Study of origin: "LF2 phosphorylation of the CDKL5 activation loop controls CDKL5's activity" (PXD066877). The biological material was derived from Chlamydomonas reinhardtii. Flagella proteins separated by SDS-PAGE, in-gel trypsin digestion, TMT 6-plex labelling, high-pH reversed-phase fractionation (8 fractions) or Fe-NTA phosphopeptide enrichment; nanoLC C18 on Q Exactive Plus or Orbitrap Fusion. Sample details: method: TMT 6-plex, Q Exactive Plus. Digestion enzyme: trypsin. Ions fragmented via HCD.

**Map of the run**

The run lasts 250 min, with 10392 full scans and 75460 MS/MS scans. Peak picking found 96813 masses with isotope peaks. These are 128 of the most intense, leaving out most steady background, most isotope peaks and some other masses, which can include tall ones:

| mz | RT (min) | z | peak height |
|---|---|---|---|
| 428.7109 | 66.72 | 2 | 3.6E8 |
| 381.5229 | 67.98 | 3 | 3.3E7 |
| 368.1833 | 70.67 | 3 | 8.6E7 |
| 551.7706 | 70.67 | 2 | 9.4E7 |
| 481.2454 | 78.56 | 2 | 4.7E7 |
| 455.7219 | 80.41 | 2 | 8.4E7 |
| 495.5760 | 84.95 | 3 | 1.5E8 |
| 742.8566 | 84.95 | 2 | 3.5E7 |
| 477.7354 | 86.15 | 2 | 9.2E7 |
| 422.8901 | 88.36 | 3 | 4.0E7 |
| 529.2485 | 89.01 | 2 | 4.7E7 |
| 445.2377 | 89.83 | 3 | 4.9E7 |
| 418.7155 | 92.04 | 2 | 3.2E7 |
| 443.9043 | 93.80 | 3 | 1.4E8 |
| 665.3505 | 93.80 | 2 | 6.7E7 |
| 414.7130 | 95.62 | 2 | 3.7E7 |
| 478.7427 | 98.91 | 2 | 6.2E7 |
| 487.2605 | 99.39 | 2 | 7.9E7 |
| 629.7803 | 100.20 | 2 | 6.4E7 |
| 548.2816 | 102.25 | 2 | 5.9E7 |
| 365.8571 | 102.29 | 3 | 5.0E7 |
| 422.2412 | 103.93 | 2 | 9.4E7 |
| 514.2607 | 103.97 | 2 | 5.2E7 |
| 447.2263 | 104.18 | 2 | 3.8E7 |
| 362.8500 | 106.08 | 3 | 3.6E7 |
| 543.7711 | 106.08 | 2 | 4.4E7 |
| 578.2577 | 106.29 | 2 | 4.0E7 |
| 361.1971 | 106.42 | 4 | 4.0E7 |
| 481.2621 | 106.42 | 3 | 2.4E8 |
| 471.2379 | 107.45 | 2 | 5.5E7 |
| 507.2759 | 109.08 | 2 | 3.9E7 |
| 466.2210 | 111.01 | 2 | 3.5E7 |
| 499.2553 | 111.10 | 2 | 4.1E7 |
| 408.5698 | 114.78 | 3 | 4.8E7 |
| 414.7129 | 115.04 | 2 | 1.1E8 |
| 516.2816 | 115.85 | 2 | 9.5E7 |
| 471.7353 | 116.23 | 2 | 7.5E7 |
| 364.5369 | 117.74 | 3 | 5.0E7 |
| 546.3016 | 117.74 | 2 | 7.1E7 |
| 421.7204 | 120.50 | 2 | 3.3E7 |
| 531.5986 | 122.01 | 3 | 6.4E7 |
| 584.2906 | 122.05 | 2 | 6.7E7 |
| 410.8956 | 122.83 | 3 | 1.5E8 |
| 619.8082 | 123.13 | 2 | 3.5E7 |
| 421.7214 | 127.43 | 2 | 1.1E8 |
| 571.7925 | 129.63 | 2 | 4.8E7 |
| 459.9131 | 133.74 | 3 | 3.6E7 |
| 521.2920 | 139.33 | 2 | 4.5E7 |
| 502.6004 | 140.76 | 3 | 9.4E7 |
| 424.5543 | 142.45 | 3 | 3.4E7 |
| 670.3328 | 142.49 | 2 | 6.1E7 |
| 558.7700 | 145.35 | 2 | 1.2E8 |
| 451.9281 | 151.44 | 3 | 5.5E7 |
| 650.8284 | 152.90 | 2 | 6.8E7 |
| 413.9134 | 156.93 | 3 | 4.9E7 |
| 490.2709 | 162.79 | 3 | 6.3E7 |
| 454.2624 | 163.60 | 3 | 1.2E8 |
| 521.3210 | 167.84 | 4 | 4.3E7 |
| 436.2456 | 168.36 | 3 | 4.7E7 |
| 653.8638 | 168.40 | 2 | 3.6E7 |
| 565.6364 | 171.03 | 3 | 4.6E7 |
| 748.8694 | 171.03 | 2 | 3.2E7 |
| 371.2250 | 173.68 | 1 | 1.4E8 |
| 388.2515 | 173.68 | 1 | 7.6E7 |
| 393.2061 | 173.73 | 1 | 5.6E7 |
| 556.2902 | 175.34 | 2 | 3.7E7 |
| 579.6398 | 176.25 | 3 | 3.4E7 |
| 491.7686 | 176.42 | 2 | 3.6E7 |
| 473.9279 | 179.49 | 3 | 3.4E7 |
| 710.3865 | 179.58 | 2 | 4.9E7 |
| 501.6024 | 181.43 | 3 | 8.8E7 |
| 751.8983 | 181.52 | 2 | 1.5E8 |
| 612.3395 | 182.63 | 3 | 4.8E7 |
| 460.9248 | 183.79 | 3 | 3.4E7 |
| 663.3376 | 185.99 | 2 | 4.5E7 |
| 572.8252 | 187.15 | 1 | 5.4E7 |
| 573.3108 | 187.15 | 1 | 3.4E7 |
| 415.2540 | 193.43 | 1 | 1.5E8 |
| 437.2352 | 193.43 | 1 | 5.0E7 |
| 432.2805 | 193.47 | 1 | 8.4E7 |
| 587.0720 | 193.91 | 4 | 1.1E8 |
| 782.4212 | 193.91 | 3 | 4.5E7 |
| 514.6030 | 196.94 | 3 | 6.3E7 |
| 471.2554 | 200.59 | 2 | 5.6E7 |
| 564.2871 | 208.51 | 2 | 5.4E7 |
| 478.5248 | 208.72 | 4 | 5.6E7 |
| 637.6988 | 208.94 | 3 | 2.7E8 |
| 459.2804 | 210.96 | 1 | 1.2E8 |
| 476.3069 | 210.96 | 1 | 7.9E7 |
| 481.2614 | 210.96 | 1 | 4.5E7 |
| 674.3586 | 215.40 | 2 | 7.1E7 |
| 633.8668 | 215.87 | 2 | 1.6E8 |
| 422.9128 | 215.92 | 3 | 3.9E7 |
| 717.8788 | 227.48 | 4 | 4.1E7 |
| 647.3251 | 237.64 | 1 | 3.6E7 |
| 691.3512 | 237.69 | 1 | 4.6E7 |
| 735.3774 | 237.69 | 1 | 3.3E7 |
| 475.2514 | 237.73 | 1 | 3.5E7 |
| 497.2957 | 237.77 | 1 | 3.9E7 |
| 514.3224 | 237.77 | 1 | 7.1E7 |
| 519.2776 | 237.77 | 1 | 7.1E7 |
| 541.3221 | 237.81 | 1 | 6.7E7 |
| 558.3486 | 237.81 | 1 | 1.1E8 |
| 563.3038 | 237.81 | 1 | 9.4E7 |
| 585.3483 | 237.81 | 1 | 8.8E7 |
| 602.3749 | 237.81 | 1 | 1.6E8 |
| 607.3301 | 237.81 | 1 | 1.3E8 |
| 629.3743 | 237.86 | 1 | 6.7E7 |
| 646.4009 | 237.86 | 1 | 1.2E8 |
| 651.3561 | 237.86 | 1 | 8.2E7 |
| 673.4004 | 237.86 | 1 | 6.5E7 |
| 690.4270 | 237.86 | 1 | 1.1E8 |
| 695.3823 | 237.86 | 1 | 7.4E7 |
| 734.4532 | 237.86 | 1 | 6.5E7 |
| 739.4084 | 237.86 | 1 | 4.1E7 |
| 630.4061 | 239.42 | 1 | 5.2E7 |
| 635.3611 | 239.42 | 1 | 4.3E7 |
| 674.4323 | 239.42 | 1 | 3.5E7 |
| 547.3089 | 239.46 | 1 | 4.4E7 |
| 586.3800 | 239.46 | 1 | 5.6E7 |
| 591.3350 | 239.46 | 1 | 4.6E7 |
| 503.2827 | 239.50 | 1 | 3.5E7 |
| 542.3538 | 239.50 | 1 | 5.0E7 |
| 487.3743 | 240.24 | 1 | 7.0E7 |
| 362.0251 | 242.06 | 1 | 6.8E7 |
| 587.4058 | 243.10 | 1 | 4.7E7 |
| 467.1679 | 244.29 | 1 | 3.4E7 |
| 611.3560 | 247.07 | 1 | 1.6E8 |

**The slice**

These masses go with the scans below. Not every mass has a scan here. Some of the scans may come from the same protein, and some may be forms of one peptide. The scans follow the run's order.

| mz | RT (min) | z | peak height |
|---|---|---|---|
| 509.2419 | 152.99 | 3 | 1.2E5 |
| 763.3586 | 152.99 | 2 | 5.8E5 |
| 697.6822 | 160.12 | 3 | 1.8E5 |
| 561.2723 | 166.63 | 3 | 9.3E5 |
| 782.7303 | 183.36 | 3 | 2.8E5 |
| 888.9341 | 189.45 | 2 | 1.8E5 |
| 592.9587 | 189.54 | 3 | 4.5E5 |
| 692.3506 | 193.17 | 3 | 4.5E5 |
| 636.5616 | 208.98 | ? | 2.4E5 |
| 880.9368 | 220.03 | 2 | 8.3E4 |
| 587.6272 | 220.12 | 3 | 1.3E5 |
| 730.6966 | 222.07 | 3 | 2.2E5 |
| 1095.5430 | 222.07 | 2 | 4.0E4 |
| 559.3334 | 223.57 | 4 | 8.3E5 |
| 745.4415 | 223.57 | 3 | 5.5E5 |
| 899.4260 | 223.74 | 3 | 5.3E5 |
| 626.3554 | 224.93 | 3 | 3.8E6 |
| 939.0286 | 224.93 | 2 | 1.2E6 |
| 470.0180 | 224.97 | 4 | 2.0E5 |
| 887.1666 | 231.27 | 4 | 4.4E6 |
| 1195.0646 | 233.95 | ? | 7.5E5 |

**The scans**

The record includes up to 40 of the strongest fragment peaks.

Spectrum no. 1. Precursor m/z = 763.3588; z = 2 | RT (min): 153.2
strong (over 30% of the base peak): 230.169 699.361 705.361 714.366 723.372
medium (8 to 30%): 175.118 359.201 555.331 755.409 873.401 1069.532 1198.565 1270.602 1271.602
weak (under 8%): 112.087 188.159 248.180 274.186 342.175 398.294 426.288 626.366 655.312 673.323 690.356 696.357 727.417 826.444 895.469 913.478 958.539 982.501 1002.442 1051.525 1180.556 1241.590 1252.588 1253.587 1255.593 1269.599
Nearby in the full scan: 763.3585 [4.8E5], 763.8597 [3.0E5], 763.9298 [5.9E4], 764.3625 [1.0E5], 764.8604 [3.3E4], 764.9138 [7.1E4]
Peptide call: (tmt)-PVEAEASSS(ph)PSR
Reliability: good
Other contenders: (tmt)-PVEAEASS(ph)SPSR [speculative]
The peaks do not settle the modification site.
Source protein: Leucine-rich repeat-containing protein 51 (CHLRE_03g174250v5, A8IE76)
What each peak is for the leading candidate: 112.087: imm. R-NH3 | 175.118: y1 | 230.169: cleaved tag | 342.175: y3-NH3 | 359.201: y3 | 398.294: a2 | 426.288: b2 | 555.331: b3 | 626.366: b4 | 673.323: y7-H3PO4 | 714.366: precursor-H3PO4^2 | 727.417: a5 | 755.409: b5 | 826.444: b6 | 873.401: y9-H3PO4 | 895.469: b7-H2O | 913.478: b7 | 982.501: b8-H2O | 1002.442: y10-H3PO4 | 1069.532: b9-H3PO4

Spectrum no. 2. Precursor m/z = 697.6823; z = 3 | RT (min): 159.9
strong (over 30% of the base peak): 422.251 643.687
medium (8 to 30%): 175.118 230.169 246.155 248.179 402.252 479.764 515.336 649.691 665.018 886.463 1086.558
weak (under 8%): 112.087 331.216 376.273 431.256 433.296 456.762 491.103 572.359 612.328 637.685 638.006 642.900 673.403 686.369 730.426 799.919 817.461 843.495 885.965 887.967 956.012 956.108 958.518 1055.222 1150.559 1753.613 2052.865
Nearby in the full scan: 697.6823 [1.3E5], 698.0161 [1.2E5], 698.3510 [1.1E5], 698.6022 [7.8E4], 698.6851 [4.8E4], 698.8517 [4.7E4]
Peptide call: (tmt)-TALGTGSM(ox)ADGNK(tmt)S(ph)AR
Reliability: firm
Source protein: Ion transport domain-containing protein (CHLRE_10g434600v5, A0A2K3DA34)
What each peak is: 112.087: imm. R-NH3 | 175.118: y1 | 230.169: cleaved tag | 246.155: y2 | 331.216: b1 | 402.252: b2 | 422.251: y6-H3PO4^2 | 479.764: y7-H3PO4^2 | 515.336: b3 | 572.359: b4 | 665.018: precursor-H3PO4^3 | 673.403: b5 | 730.426: b6 | 817.461: b7 | 843.495: y6-H3PO4 | 958.518: y7-H3PO4 | 1086.558: b10-CH4SO | 1150.559: b10

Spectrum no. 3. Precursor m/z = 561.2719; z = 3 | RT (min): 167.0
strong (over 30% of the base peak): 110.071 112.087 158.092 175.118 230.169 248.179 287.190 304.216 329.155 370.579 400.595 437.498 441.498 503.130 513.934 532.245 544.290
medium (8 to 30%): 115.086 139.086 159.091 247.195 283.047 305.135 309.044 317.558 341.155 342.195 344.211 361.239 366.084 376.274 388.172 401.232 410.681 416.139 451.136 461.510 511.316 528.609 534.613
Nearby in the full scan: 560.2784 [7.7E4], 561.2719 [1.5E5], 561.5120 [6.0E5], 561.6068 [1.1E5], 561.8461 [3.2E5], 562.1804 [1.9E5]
Peptide call: (tmt)-AARPTS(ph)AWGGGGER
Reliability: tentative
Other contenders: (tmt)-AARPT(ph)SAWGGGGER [speculative]
The peaks do not settle the modification site.
Source protein: Ion transport domain-containing protein (CHLRE_10g434600v5, A0A2K3DA34), if the peptide is right
What each peak is for the leading candidate: 112.087: imm. R-NH3 | 158.092: y1-NH3 | 159.091: imm. W | 175.118: y1 | 230.169: cleaved tag | 511.316: b3-NH3 | 528.609: precursor-H3PO4^3 | 532.245: y6

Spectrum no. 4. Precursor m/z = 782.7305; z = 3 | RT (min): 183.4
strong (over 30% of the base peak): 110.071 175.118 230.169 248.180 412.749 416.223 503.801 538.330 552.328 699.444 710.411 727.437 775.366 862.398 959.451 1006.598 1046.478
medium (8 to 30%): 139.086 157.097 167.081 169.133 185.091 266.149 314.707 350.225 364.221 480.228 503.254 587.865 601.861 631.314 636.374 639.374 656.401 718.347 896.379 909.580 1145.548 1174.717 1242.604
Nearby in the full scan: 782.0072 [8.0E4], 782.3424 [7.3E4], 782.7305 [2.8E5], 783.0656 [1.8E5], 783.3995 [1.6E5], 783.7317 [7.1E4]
Peptide call: (tmt)-RAGAAAPLS(ph)PVSPSGSGASPSGR
Reliability: firm
Source protein: Leucine-rich repeat-containing protein 51 (CHLRE_03g174250v5, A8IE76)
What each peak is: 157.097: int. SP-CO | 167.081: int. SP-H2O | 175.118: y1 | 185.091: int. SP | 230.169: cleaved tag | 364.221: b6^2 | 412.749: b7^2 | 416.223: y4 | 480.228: y11^2 | 503.254: y5 | 503.801: b9-H3PO4^2 | 552.328: b10-H3PO4^2 | 601.861: b11-H3PO4^2 | 631.314: y7 | 639.374: b5-NH3 | 656.401: b5 | 699.444: a6 | 710.411: b6-NH3 | 718.347: y8 | 727.437: b6 | 775.366: y9 | 862.398: y10 | 959.451: y11 | 1006.598: b9-H3PO4 | 1046.478: y12 | 1145.548: y13 | 1242.604: y14

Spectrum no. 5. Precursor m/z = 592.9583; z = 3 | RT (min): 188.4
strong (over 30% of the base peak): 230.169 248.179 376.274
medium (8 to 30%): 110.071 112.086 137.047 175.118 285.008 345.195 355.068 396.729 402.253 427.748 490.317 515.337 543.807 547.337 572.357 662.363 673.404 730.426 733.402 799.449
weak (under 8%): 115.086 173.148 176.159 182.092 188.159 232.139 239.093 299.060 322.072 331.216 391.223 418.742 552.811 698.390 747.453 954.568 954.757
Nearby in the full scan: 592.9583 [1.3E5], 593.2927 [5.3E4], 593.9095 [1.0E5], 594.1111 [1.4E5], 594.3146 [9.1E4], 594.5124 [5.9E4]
Relative to scan 2, the neutral mass is about 314.17 Da lighter. The peaks in common include that scan's b1, b2, b3, b4, b5 and b6.
Peptide call: (tmt)-TALGTGS(ph)M(ox)ADGNK(tmt)
Reliability: firm
Source protein: Ion transport domain-containing protein (CHLRE_10g434600v5, A0A2K3DA34)
What each peak is: 230.169: cleaved tag | 331.216: b1 | 376.274: y1 | 402.253: b2 | 490.317: y2 | 515.337: b3 | 547.337: y3 | 572.357: b4 | 662.363: y4 | 673.404: b5 | 730.426: b6 | 733.402: y5 | 799.449: b7-H3PO4

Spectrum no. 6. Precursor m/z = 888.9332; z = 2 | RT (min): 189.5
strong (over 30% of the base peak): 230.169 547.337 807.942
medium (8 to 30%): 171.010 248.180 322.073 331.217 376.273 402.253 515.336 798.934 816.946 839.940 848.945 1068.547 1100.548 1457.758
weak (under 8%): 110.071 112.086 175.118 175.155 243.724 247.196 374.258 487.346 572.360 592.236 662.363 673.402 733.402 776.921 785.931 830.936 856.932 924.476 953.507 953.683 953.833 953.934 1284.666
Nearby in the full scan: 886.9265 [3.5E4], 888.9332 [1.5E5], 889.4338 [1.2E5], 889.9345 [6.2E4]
Same neutral mass as scan 5, in a different charge state. Recurring here: scan 5's b2, b3, b4, b5, y1, y3, y4 and y5.
Peptide call: (tmt)-TALGTGS(ph)M(ox)ADGNK(tmt)
Reliability: good
Other contenders: (tmt)-TALGT(ph)GSM(ox)ADGNK(tmt) [speculative]
The peaks do not settle the modification site.
Source protein: Ion transport domain-containing protein (CHLRE_10g434600v5, A0A2K3DA34)
What each peak is for the leading candidate: 230.169: cleaved tag | 331.217: b1 | 374.258: a2 | 376.273: y1 | 402.253: b2 | 487.346: a3 | 515.336: b3 | 547.337: y3 | 572.360: b4 | 662.363: y4 | 673.402: b5 | 733.402: y5 | 839.940: precursor-H3PO4^2 | 856.932: precursor-CH4SO^2

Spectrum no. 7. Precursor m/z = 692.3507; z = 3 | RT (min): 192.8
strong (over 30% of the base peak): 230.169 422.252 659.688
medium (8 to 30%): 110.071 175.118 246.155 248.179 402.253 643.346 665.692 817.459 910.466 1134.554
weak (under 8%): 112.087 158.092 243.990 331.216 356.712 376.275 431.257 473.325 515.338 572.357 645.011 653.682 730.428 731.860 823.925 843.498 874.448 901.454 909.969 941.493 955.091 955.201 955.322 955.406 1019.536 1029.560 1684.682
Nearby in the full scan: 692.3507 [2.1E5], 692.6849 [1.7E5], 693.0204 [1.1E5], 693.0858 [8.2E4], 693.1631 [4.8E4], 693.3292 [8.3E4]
Relative to scan 2, this peptide measures about 15.99 Da lighter. Recurring here: that scan's b1, b2, b3, b4, b6, b7, y1 and y2. Shifted by that mass: that scan's b10 to 1134.554.
Peptide call: (tmt)-TALGTGSMADGNK(tmt)S(ph)AR
Reliability: firm
Source protein: Ion transport domain-containing protein (CHLRE_10g434600v5, A0A2K3DA34)
What each peak is: 112.087: imm. R-NH3 | 158.092: y1-NH3 | 175.118: y1 | 230.169: cleaved tag | 246.155: y2 | 331.216: b1 | 402.253: b2 | 422.252: y6-H3PO4^2 | 515.338: b3 | 572.357: b4 | 659.688: precursor-H3PO4^3 | 730.428: b6 | 731.860: y13-H3PO4^2 | 817.459: b7 | 823.925: y15-H3PO4^2 | 843.498: y6-H3PO4 | 1019.536: b9 | 1029.560: y8-H3PO4 | 1134.554: b10

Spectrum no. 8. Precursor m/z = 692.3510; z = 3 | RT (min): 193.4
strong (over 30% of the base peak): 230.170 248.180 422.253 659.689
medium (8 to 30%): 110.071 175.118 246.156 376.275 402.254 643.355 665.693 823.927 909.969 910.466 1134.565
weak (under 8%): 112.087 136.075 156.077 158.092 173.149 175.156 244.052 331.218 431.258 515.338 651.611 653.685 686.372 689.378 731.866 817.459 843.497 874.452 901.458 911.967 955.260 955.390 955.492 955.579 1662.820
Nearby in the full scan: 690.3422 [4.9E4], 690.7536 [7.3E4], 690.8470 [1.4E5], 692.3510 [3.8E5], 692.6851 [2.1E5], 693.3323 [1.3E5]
The same precursor as scan 7. Shared peaks include scan 7's b1, b2, b3, b7, b10, y1 and y2.
Peptide call: (tmt)-TALGTGSMADGNK(tmt)S(ph)AR
Reliability: good
Source protein: Ion transport domain-containing protein (CHLRE_10g434600v5, A0A2K3DA34)
What each peak is: 112.087: imm. R-NH3 | 158.092: y1-NH3 | 175.118: y1 | 230.170: cleaved tag | 246.156: y2 | 331.218: b1 | 402.254: b2 | 422.253: y6-H3PO4^2 | 515.338: b3 | 659.689: precursor-H3PO4^3 | 731.866: y13-H3PO4^2 | 817.459: b7 | 823.927: y15-H3PO4^2 | 843.497: y6-H3PO4 | 1134.565: b10

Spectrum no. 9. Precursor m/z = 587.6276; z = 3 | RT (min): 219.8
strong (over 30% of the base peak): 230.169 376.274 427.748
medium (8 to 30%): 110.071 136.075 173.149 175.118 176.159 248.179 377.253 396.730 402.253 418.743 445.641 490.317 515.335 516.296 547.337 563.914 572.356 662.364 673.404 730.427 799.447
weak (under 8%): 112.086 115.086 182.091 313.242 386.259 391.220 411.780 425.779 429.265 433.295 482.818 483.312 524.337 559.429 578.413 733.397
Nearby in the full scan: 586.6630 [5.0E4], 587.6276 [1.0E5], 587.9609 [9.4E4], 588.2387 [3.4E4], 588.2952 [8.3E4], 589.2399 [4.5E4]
Relative to scan 6, the neutral mass is about 15.99 Da lighter. The peaks in common include scan 6's b2, b3, b4, b5, y1, y3, y4 and y5.
Peptide call: (tmt)-TALGTGS(ph)MADGNK(tmt)
Reliability: firm
Source protein: Ion transport domain-containing protein (CHLRE_10g434600v5, A0A2K3DA34)
What each peak is: 230.169: cleaved tag | 376.274: y1 | 402.253: b2 | 490.317: y2 | 515.335: b3 | 547.337: y3 | 572.356: b4 | 662.364: y4 | 673.404: b5 | 730.427: b6 | 733.397: y5 | 799.447: b7-H3PO4

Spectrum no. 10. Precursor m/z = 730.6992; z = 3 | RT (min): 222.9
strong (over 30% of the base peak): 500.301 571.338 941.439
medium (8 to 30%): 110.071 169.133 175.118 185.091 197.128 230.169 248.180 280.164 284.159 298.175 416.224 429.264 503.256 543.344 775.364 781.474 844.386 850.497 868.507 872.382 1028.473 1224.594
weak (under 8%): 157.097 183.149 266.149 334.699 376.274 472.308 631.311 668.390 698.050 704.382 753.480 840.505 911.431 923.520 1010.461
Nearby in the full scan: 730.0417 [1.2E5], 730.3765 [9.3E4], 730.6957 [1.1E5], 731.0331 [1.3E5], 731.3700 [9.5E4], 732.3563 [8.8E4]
Against scan 4, this peptide measures about 156.09 Da lighter. Recurring here: scan 4's y1, y4, y5, y7 and y9. Shifted by that mass: scan 4's b5 to 500.301 (b4 here), b6 to 571.338 (b5 here).
Peptide call: (tmt)-AGAAAPLSPVSPS(ph)GSGASPSGR
Reliability: good
Other contenders: (tmt)-AGAAAPLSPVS(ph)PSGSGASPSGR [speculative]; (tmt)-AGAAAPLSPVSPSGS(ph)GASPSGR [speculative]
The peaks do not settle the modification site.
Source protein: Leucine-rich repeat-containing protein 51 (CHLRE_03g174250v5, A8IE76)
What each peak is for the leading candidate: 157.097: int. SP-CO | 169.133: int. PV-CO | 175.118: y1 | 185.091: int. SP | 197.128: int. PV | 230.169: cleaved tag | 266.149: int. SPV-H2O | 280.164: int. PLS-H2O | 284.159: int. SPV | 298.175: int. PLS | 416.224: y4 | 429.264: b3 | 472.308: a4 | 500.301: b4 | 503.256: y5 | 543.344: a5 | 571.338: b5 | 631.311: y7 | 668.390: b6 | 753.480: a7 | 775.364: y9 | 781.474: b7 | 840.505: a8 | 844.386: y10-H3PO4 | 850.497: b8-H2O | 868.507: b8 | 941.439: y11-H3PO4 | 1028.473: y12-H3PO4 | 1224.594: y14-H3PO4

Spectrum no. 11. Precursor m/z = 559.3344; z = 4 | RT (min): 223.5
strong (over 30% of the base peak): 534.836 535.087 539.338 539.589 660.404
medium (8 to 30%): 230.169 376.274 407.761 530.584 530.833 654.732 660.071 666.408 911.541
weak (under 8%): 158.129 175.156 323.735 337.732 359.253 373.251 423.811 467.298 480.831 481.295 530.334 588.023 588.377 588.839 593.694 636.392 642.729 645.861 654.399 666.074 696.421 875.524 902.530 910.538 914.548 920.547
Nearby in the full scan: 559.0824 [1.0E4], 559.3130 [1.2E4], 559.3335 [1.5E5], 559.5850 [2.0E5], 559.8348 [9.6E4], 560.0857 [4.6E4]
Peptide call: (tmt)-SK(tmt)AS(ph)FSQNLK(tmt)K(tmt)
Reliability: firm
Source protein: Ion transport domain-containing protein (CHLRE_10g434600v5, A0A2K3DA34)
What each peak is: 230.169: cleaved tag | 337.732: b2^2 | 373.251: b3^2 | 376.274: y1 | 407.761: b4-H3PO4^2 | 423.811: y3^2 | 480.831: y4^2 | 481.295: b5-H3PO4^2 | 534.836: precursor-H3PO4^4 | 535.087: precursor-H3PO4^4 13C | 588.377: y6^2 | 588.839: b7-H3PO4^2 | 645.861: b8-H3PO4^2 | 696.421: y8-H3PO4^2

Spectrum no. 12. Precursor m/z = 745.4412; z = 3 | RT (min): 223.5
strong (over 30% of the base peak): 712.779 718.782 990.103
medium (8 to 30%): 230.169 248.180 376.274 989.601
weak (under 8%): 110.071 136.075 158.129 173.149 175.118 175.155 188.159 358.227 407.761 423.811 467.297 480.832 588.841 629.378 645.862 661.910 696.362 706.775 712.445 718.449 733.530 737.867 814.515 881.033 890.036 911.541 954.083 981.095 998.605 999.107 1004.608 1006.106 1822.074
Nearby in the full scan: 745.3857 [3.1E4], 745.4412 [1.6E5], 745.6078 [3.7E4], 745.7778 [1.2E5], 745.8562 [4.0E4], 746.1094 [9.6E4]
Same neutral mass as scan 11, in a different charge state and at about the same time. Shared peaks include that scan's y1, y3^2 and y4^2.
Peptide call: (tmt)-SK(tmt)AS(ph)FSQNLK(tmt)K(tmt)
Reliability: tentative
Other contenders: (tmt)-S(ph)K(tmt)ASFSQNLK(tmt)K(tmt) [speculative]
The peaks do not settle the modification site.
Source protein: Ion transport domain-containing protein (CHLRE_10g434600v5, A0A2K3DA34)
What each peak is for the leading candidate: 230.169: cleaved tag | 376.274: y1 | 407.761: b4-H3PO4^2 | 423.811: y3^2 | 480.832: y4^2 | 588.841: b7-H3PO4^2 | 645.862: b8-H3PO4^2 | 661.910: y7^2 | 712.779: precursor-H3PO4^3 | 733.530: y2 | 814.515: b4-H3PO4 | 881.033: b10-H3PO4^2

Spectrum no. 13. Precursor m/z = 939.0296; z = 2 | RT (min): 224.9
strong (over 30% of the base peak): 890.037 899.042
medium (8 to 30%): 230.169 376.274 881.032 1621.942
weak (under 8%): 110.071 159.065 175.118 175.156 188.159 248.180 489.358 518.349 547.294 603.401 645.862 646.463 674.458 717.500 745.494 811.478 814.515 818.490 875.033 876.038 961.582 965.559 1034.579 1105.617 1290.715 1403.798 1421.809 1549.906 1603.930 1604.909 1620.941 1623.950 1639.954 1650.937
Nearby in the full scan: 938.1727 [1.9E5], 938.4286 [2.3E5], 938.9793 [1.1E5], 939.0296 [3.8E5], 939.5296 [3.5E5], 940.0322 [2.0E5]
Peptide call: (tmt)-SK(tmt)AS(ph)FSQNLK(tmt)
Reliability: firm
Source protein: Ion transport domain-containing protein (CHLRE_10g434600v5, A0A2K3DA34)
What each peak is: 230.169: cleaved tag | 376.274: y1 | 489.358: y2 | 603.401: y3 | 645.862: b8-H3PO4^2 | 646.463: a2 | 674.458: b2 | 717.500: a3 | 745.494: b3 | 814.515: b4-H3PO4 | 818.490: y5 | 890.037: precursor-H3PO4^2 | 961.582: b5-H3PO4 | 965.559: y6 | 1034.579: y7-H3PO4 | 1105.617: y8-H3PO4 | 1290.715: b8-H3PO4 | 1403.798: b9-H3PO4

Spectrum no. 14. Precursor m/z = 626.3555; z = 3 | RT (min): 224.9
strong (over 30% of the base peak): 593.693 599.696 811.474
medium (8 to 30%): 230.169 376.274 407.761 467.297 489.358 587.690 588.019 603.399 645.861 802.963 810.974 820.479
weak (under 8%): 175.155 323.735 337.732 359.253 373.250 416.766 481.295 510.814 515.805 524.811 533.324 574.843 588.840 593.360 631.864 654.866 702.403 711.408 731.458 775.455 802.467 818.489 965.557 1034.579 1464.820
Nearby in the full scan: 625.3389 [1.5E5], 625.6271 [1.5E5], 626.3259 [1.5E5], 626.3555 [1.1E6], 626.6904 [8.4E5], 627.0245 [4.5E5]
Same neutral mass as scan 13, at another charge and at about the same time. The peaks in common include scan 13's y1, y2, y3, y5 and y6.
Peptide call: (tmt)-SK(tmt)AS(ph)FSQNLK(tmt)
Reliability: firm
Source protein: Ion transport domain-containing protein (CHLRE_10g434600v5, A0A2K3DA34)
What each peak is: 230.169: cleaved tag | 337.732: b2^2 | 373.250: b3^2 | 376.274: y1 | 407.761: b4-H3PO4^2 | 481.295: b5-H3PO4^2 | 489.358: y2 | 524.811: b6-H3PO4^2 | 588.840: b7-H3PO4^2 | 593.693: precursor-H3PO4^3 | 603.399: y3 | 645.861: b8-H3PO4^2 | 702.403: b9-H3PO4^2 | 731.458: y4 | 818.489: y5 | 965.557: y6 | 1034.579: y7-H3PO4

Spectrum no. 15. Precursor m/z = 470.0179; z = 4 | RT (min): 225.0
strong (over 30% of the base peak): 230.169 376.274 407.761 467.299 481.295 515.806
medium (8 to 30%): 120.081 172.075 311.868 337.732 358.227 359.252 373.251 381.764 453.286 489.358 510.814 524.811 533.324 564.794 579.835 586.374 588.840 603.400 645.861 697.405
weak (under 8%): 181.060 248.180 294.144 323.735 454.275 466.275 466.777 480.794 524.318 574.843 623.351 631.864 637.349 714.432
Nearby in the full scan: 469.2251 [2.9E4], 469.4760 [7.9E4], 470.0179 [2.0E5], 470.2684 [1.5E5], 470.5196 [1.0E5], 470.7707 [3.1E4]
Same neutral mass as scan 13, in a different charge state and at about the same time. The peaks in common include scan 13's y1, y2 and y3.
Peptide call: (tmt)-SK(tmt)AS(ph)FSQNLK(tmt)
Reliability: good
Source protein: Ion transport domain-containing protein (CHLRE_10g434600v5, A0A2K3DA34)
What each peak is: 120.081: imm. F | 230.169: cleaved tag | 337.732: b2^2 | 373.251: b3^2 | 376.274: y1 | 407.761: b4-H3PO4^2 | 481.295: b5-H3PO4^2 | 489.358: y2 | 524.811: b6-H3PO4^2 | 564.794: b6-H2O^2 | 586.374: y3-NH3 | 588.840: b7-H3PO4^2 | 603.400: y3 | 645.861: b8-H3PO4^2 | 714.432: y4-NH3

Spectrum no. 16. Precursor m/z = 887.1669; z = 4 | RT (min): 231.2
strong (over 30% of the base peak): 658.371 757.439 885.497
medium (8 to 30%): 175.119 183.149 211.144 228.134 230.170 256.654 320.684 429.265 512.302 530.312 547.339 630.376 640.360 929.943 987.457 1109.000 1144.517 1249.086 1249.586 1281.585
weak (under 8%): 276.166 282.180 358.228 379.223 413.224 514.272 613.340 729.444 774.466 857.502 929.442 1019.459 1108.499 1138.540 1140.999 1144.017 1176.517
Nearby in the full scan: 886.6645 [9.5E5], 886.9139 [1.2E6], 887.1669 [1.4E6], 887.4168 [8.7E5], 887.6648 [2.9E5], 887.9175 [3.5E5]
Peptide call: (tmt)-AGATQVQPLAGADDFFGRPDMM(ox)AGNS(ph)VTHTR picked at isotope +2
Reliability: tentative
Other contenders: (tmt)-AGATQVQPLAGADDFFGRPDM(ox)MAGNS(ph)VTHTR picked at isotope +2 [speculative]; (tmt)-AGATQVQPLAGADDFFGRPDM(ox)MAGN(deam)S(ph)VTHTR picked at isotope +1 [speculative]
Source protein: Ion transport domain-containing protein (CHLRE_10g434600v5, A0A2K3DA34)
What each peak is for the leading candidate: 175.119: y1 | 183.149: int. PL-CO | 211.144: int. PL | 228.134: int. QV | 230.170: cleaved tag | 276.166: y2 | 282.180: int. PLA | 358.228: b2 | 413.224: y3 | 429.265: b3 | 512.302: b4-H2O | 514.272: y4 | 530.312: b4 | 613.340: y5 | 630.376: a5 | 640.360: b5-H2O | 658.371: b5 | 729.444: a6 | 757.439: b6 | 857.502: a7 | 885.497: b7

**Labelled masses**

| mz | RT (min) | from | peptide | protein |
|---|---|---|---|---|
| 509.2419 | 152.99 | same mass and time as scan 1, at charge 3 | (tmt)-PVEAEASSS(ph)PSR (site uncertain) | Leucine-rich repeat-containing protein 51 (A8IE76) |
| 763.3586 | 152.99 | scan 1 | (tmt)-PVEAEASSS(ph)PSR (site uncertain) | Leucine-rich repeat-containing protein 51 (A8IE76) |
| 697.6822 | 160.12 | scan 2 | (tmt)-TALGTGSM(ox)ADGNK(tmt)S(ph)AR | Ion transport domain-containing protein (A0A2K3DA34) |
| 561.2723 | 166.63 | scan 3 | (tmt)-AARPTS(ph)AWGGGGER (only a guess) | Ion transport domain-containing protein (A0A2K3DA34), if the peptide is right |
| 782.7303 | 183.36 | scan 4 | (tmt)-RAGAAAPLS(ph)PVSPSGSGASPSGR | Leucine-rich repeat-containing protein 51 (A8IE76) |
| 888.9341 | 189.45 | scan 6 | (tmt)-TALGTGS(ph)M(ox)ADGNK(tmt) (site uncertain) | Ion transport domain-containing protein (A0A2K3DA34) |
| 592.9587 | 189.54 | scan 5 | (tmt)-TALGTGS(ph)M(ox)ADGNK(tmt) | Ion transport domain-containing protein (A0A2K3DA34) |
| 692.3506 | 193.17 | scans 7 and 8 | (tmt)-TALGTGSMADGNK(tmt)S(ph)AR | Ion transport domain-containing protein (A0A2K3DA34) |
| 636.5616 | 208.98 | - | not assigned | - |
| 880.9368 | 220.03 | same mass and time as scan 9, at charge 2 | (tmt)-TALGTGS(ph)MADGNK(tmt) | Ion transport domain-containing protein (A0A2K3DA34) |
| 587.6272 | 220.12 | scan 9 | (tmt)-TALGTGS(ph)MADGNK(tmt) | Ion transport domain-containing protein (A0A2K3DA34) |
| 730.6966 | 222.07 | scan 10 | (tmt)-AGAAAPLSPVSPS(ph)GSGASPSGR (site uncertain) | Leucine-rich repeat-containing protein 51 (A8IE76) |
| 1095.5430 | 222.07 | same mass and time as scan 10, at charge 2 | (tmt)-AGAAAPLSPVSPS(ph)GSGASPSGR (site uncertain) | Leucine-rich repeat-containing protein 51 (A8IE76) |
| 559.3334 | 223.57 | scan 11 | (tmt)-SK(tmt)AS(ph)FSQNLK(tmt)K(tmt) | Ion transport domain-containing protein (A0A2K3DA34) |
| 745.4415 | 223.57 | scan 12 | (tmt)-SK(tmt)AS(ph)FSQNLK(tmt)K(tmt) (site uncertain) | Ion transport domain-containing protein (A0A2K3DA34) |
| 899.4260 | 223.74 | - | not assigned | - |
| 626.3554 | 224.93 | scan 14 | (tmt)-SK(tmt)AS(ph)FSQNLK(tmt) | Ion transport domain-containing protein (A0A2K3DA34) |
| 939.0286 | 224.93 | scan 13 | (tmt)-SK(tmt)AS(ph)FSQNLK(tmt) | Ion transport domain-containing protein (A0A2K3DA34) |
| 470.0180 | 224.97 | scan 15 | (tmt)-SK(tmt)AS(ph)FSQNLK(tmt) | Ion transport domain-containing protein (A0A2K3DA34) |
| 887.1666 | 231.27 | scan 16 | (tmt)-AGATQVQPLAGADDFFGRPDMM(ox)AGNS(ph)VTHTR picked at isotope +2 (modification uncertain) | Ion transport domain-containing protein (A0A2K3DA34) |
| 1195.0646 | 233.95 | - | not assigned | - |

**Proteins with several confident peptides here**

- Scans 1, 4 and 10: 3 peptides of Leucine-rich repeat-containing protein 51 (CHLRE_03g174250v5, A8IE76). These scans cover residues 2-13 and 96-118 of its 263 residues.
- Scans 2, 5, 6, 7, 8, 9, 11, 12, 13, 14, 15 and 16: 5 peptides of Ion transport domain-containing protein (CHLRE_10g434600v5, A0A2K3DA34). These scans cover residues 5-35, 1150-1165 and 1201-1211 of its 1857 residues. Scan 3 may belong here too.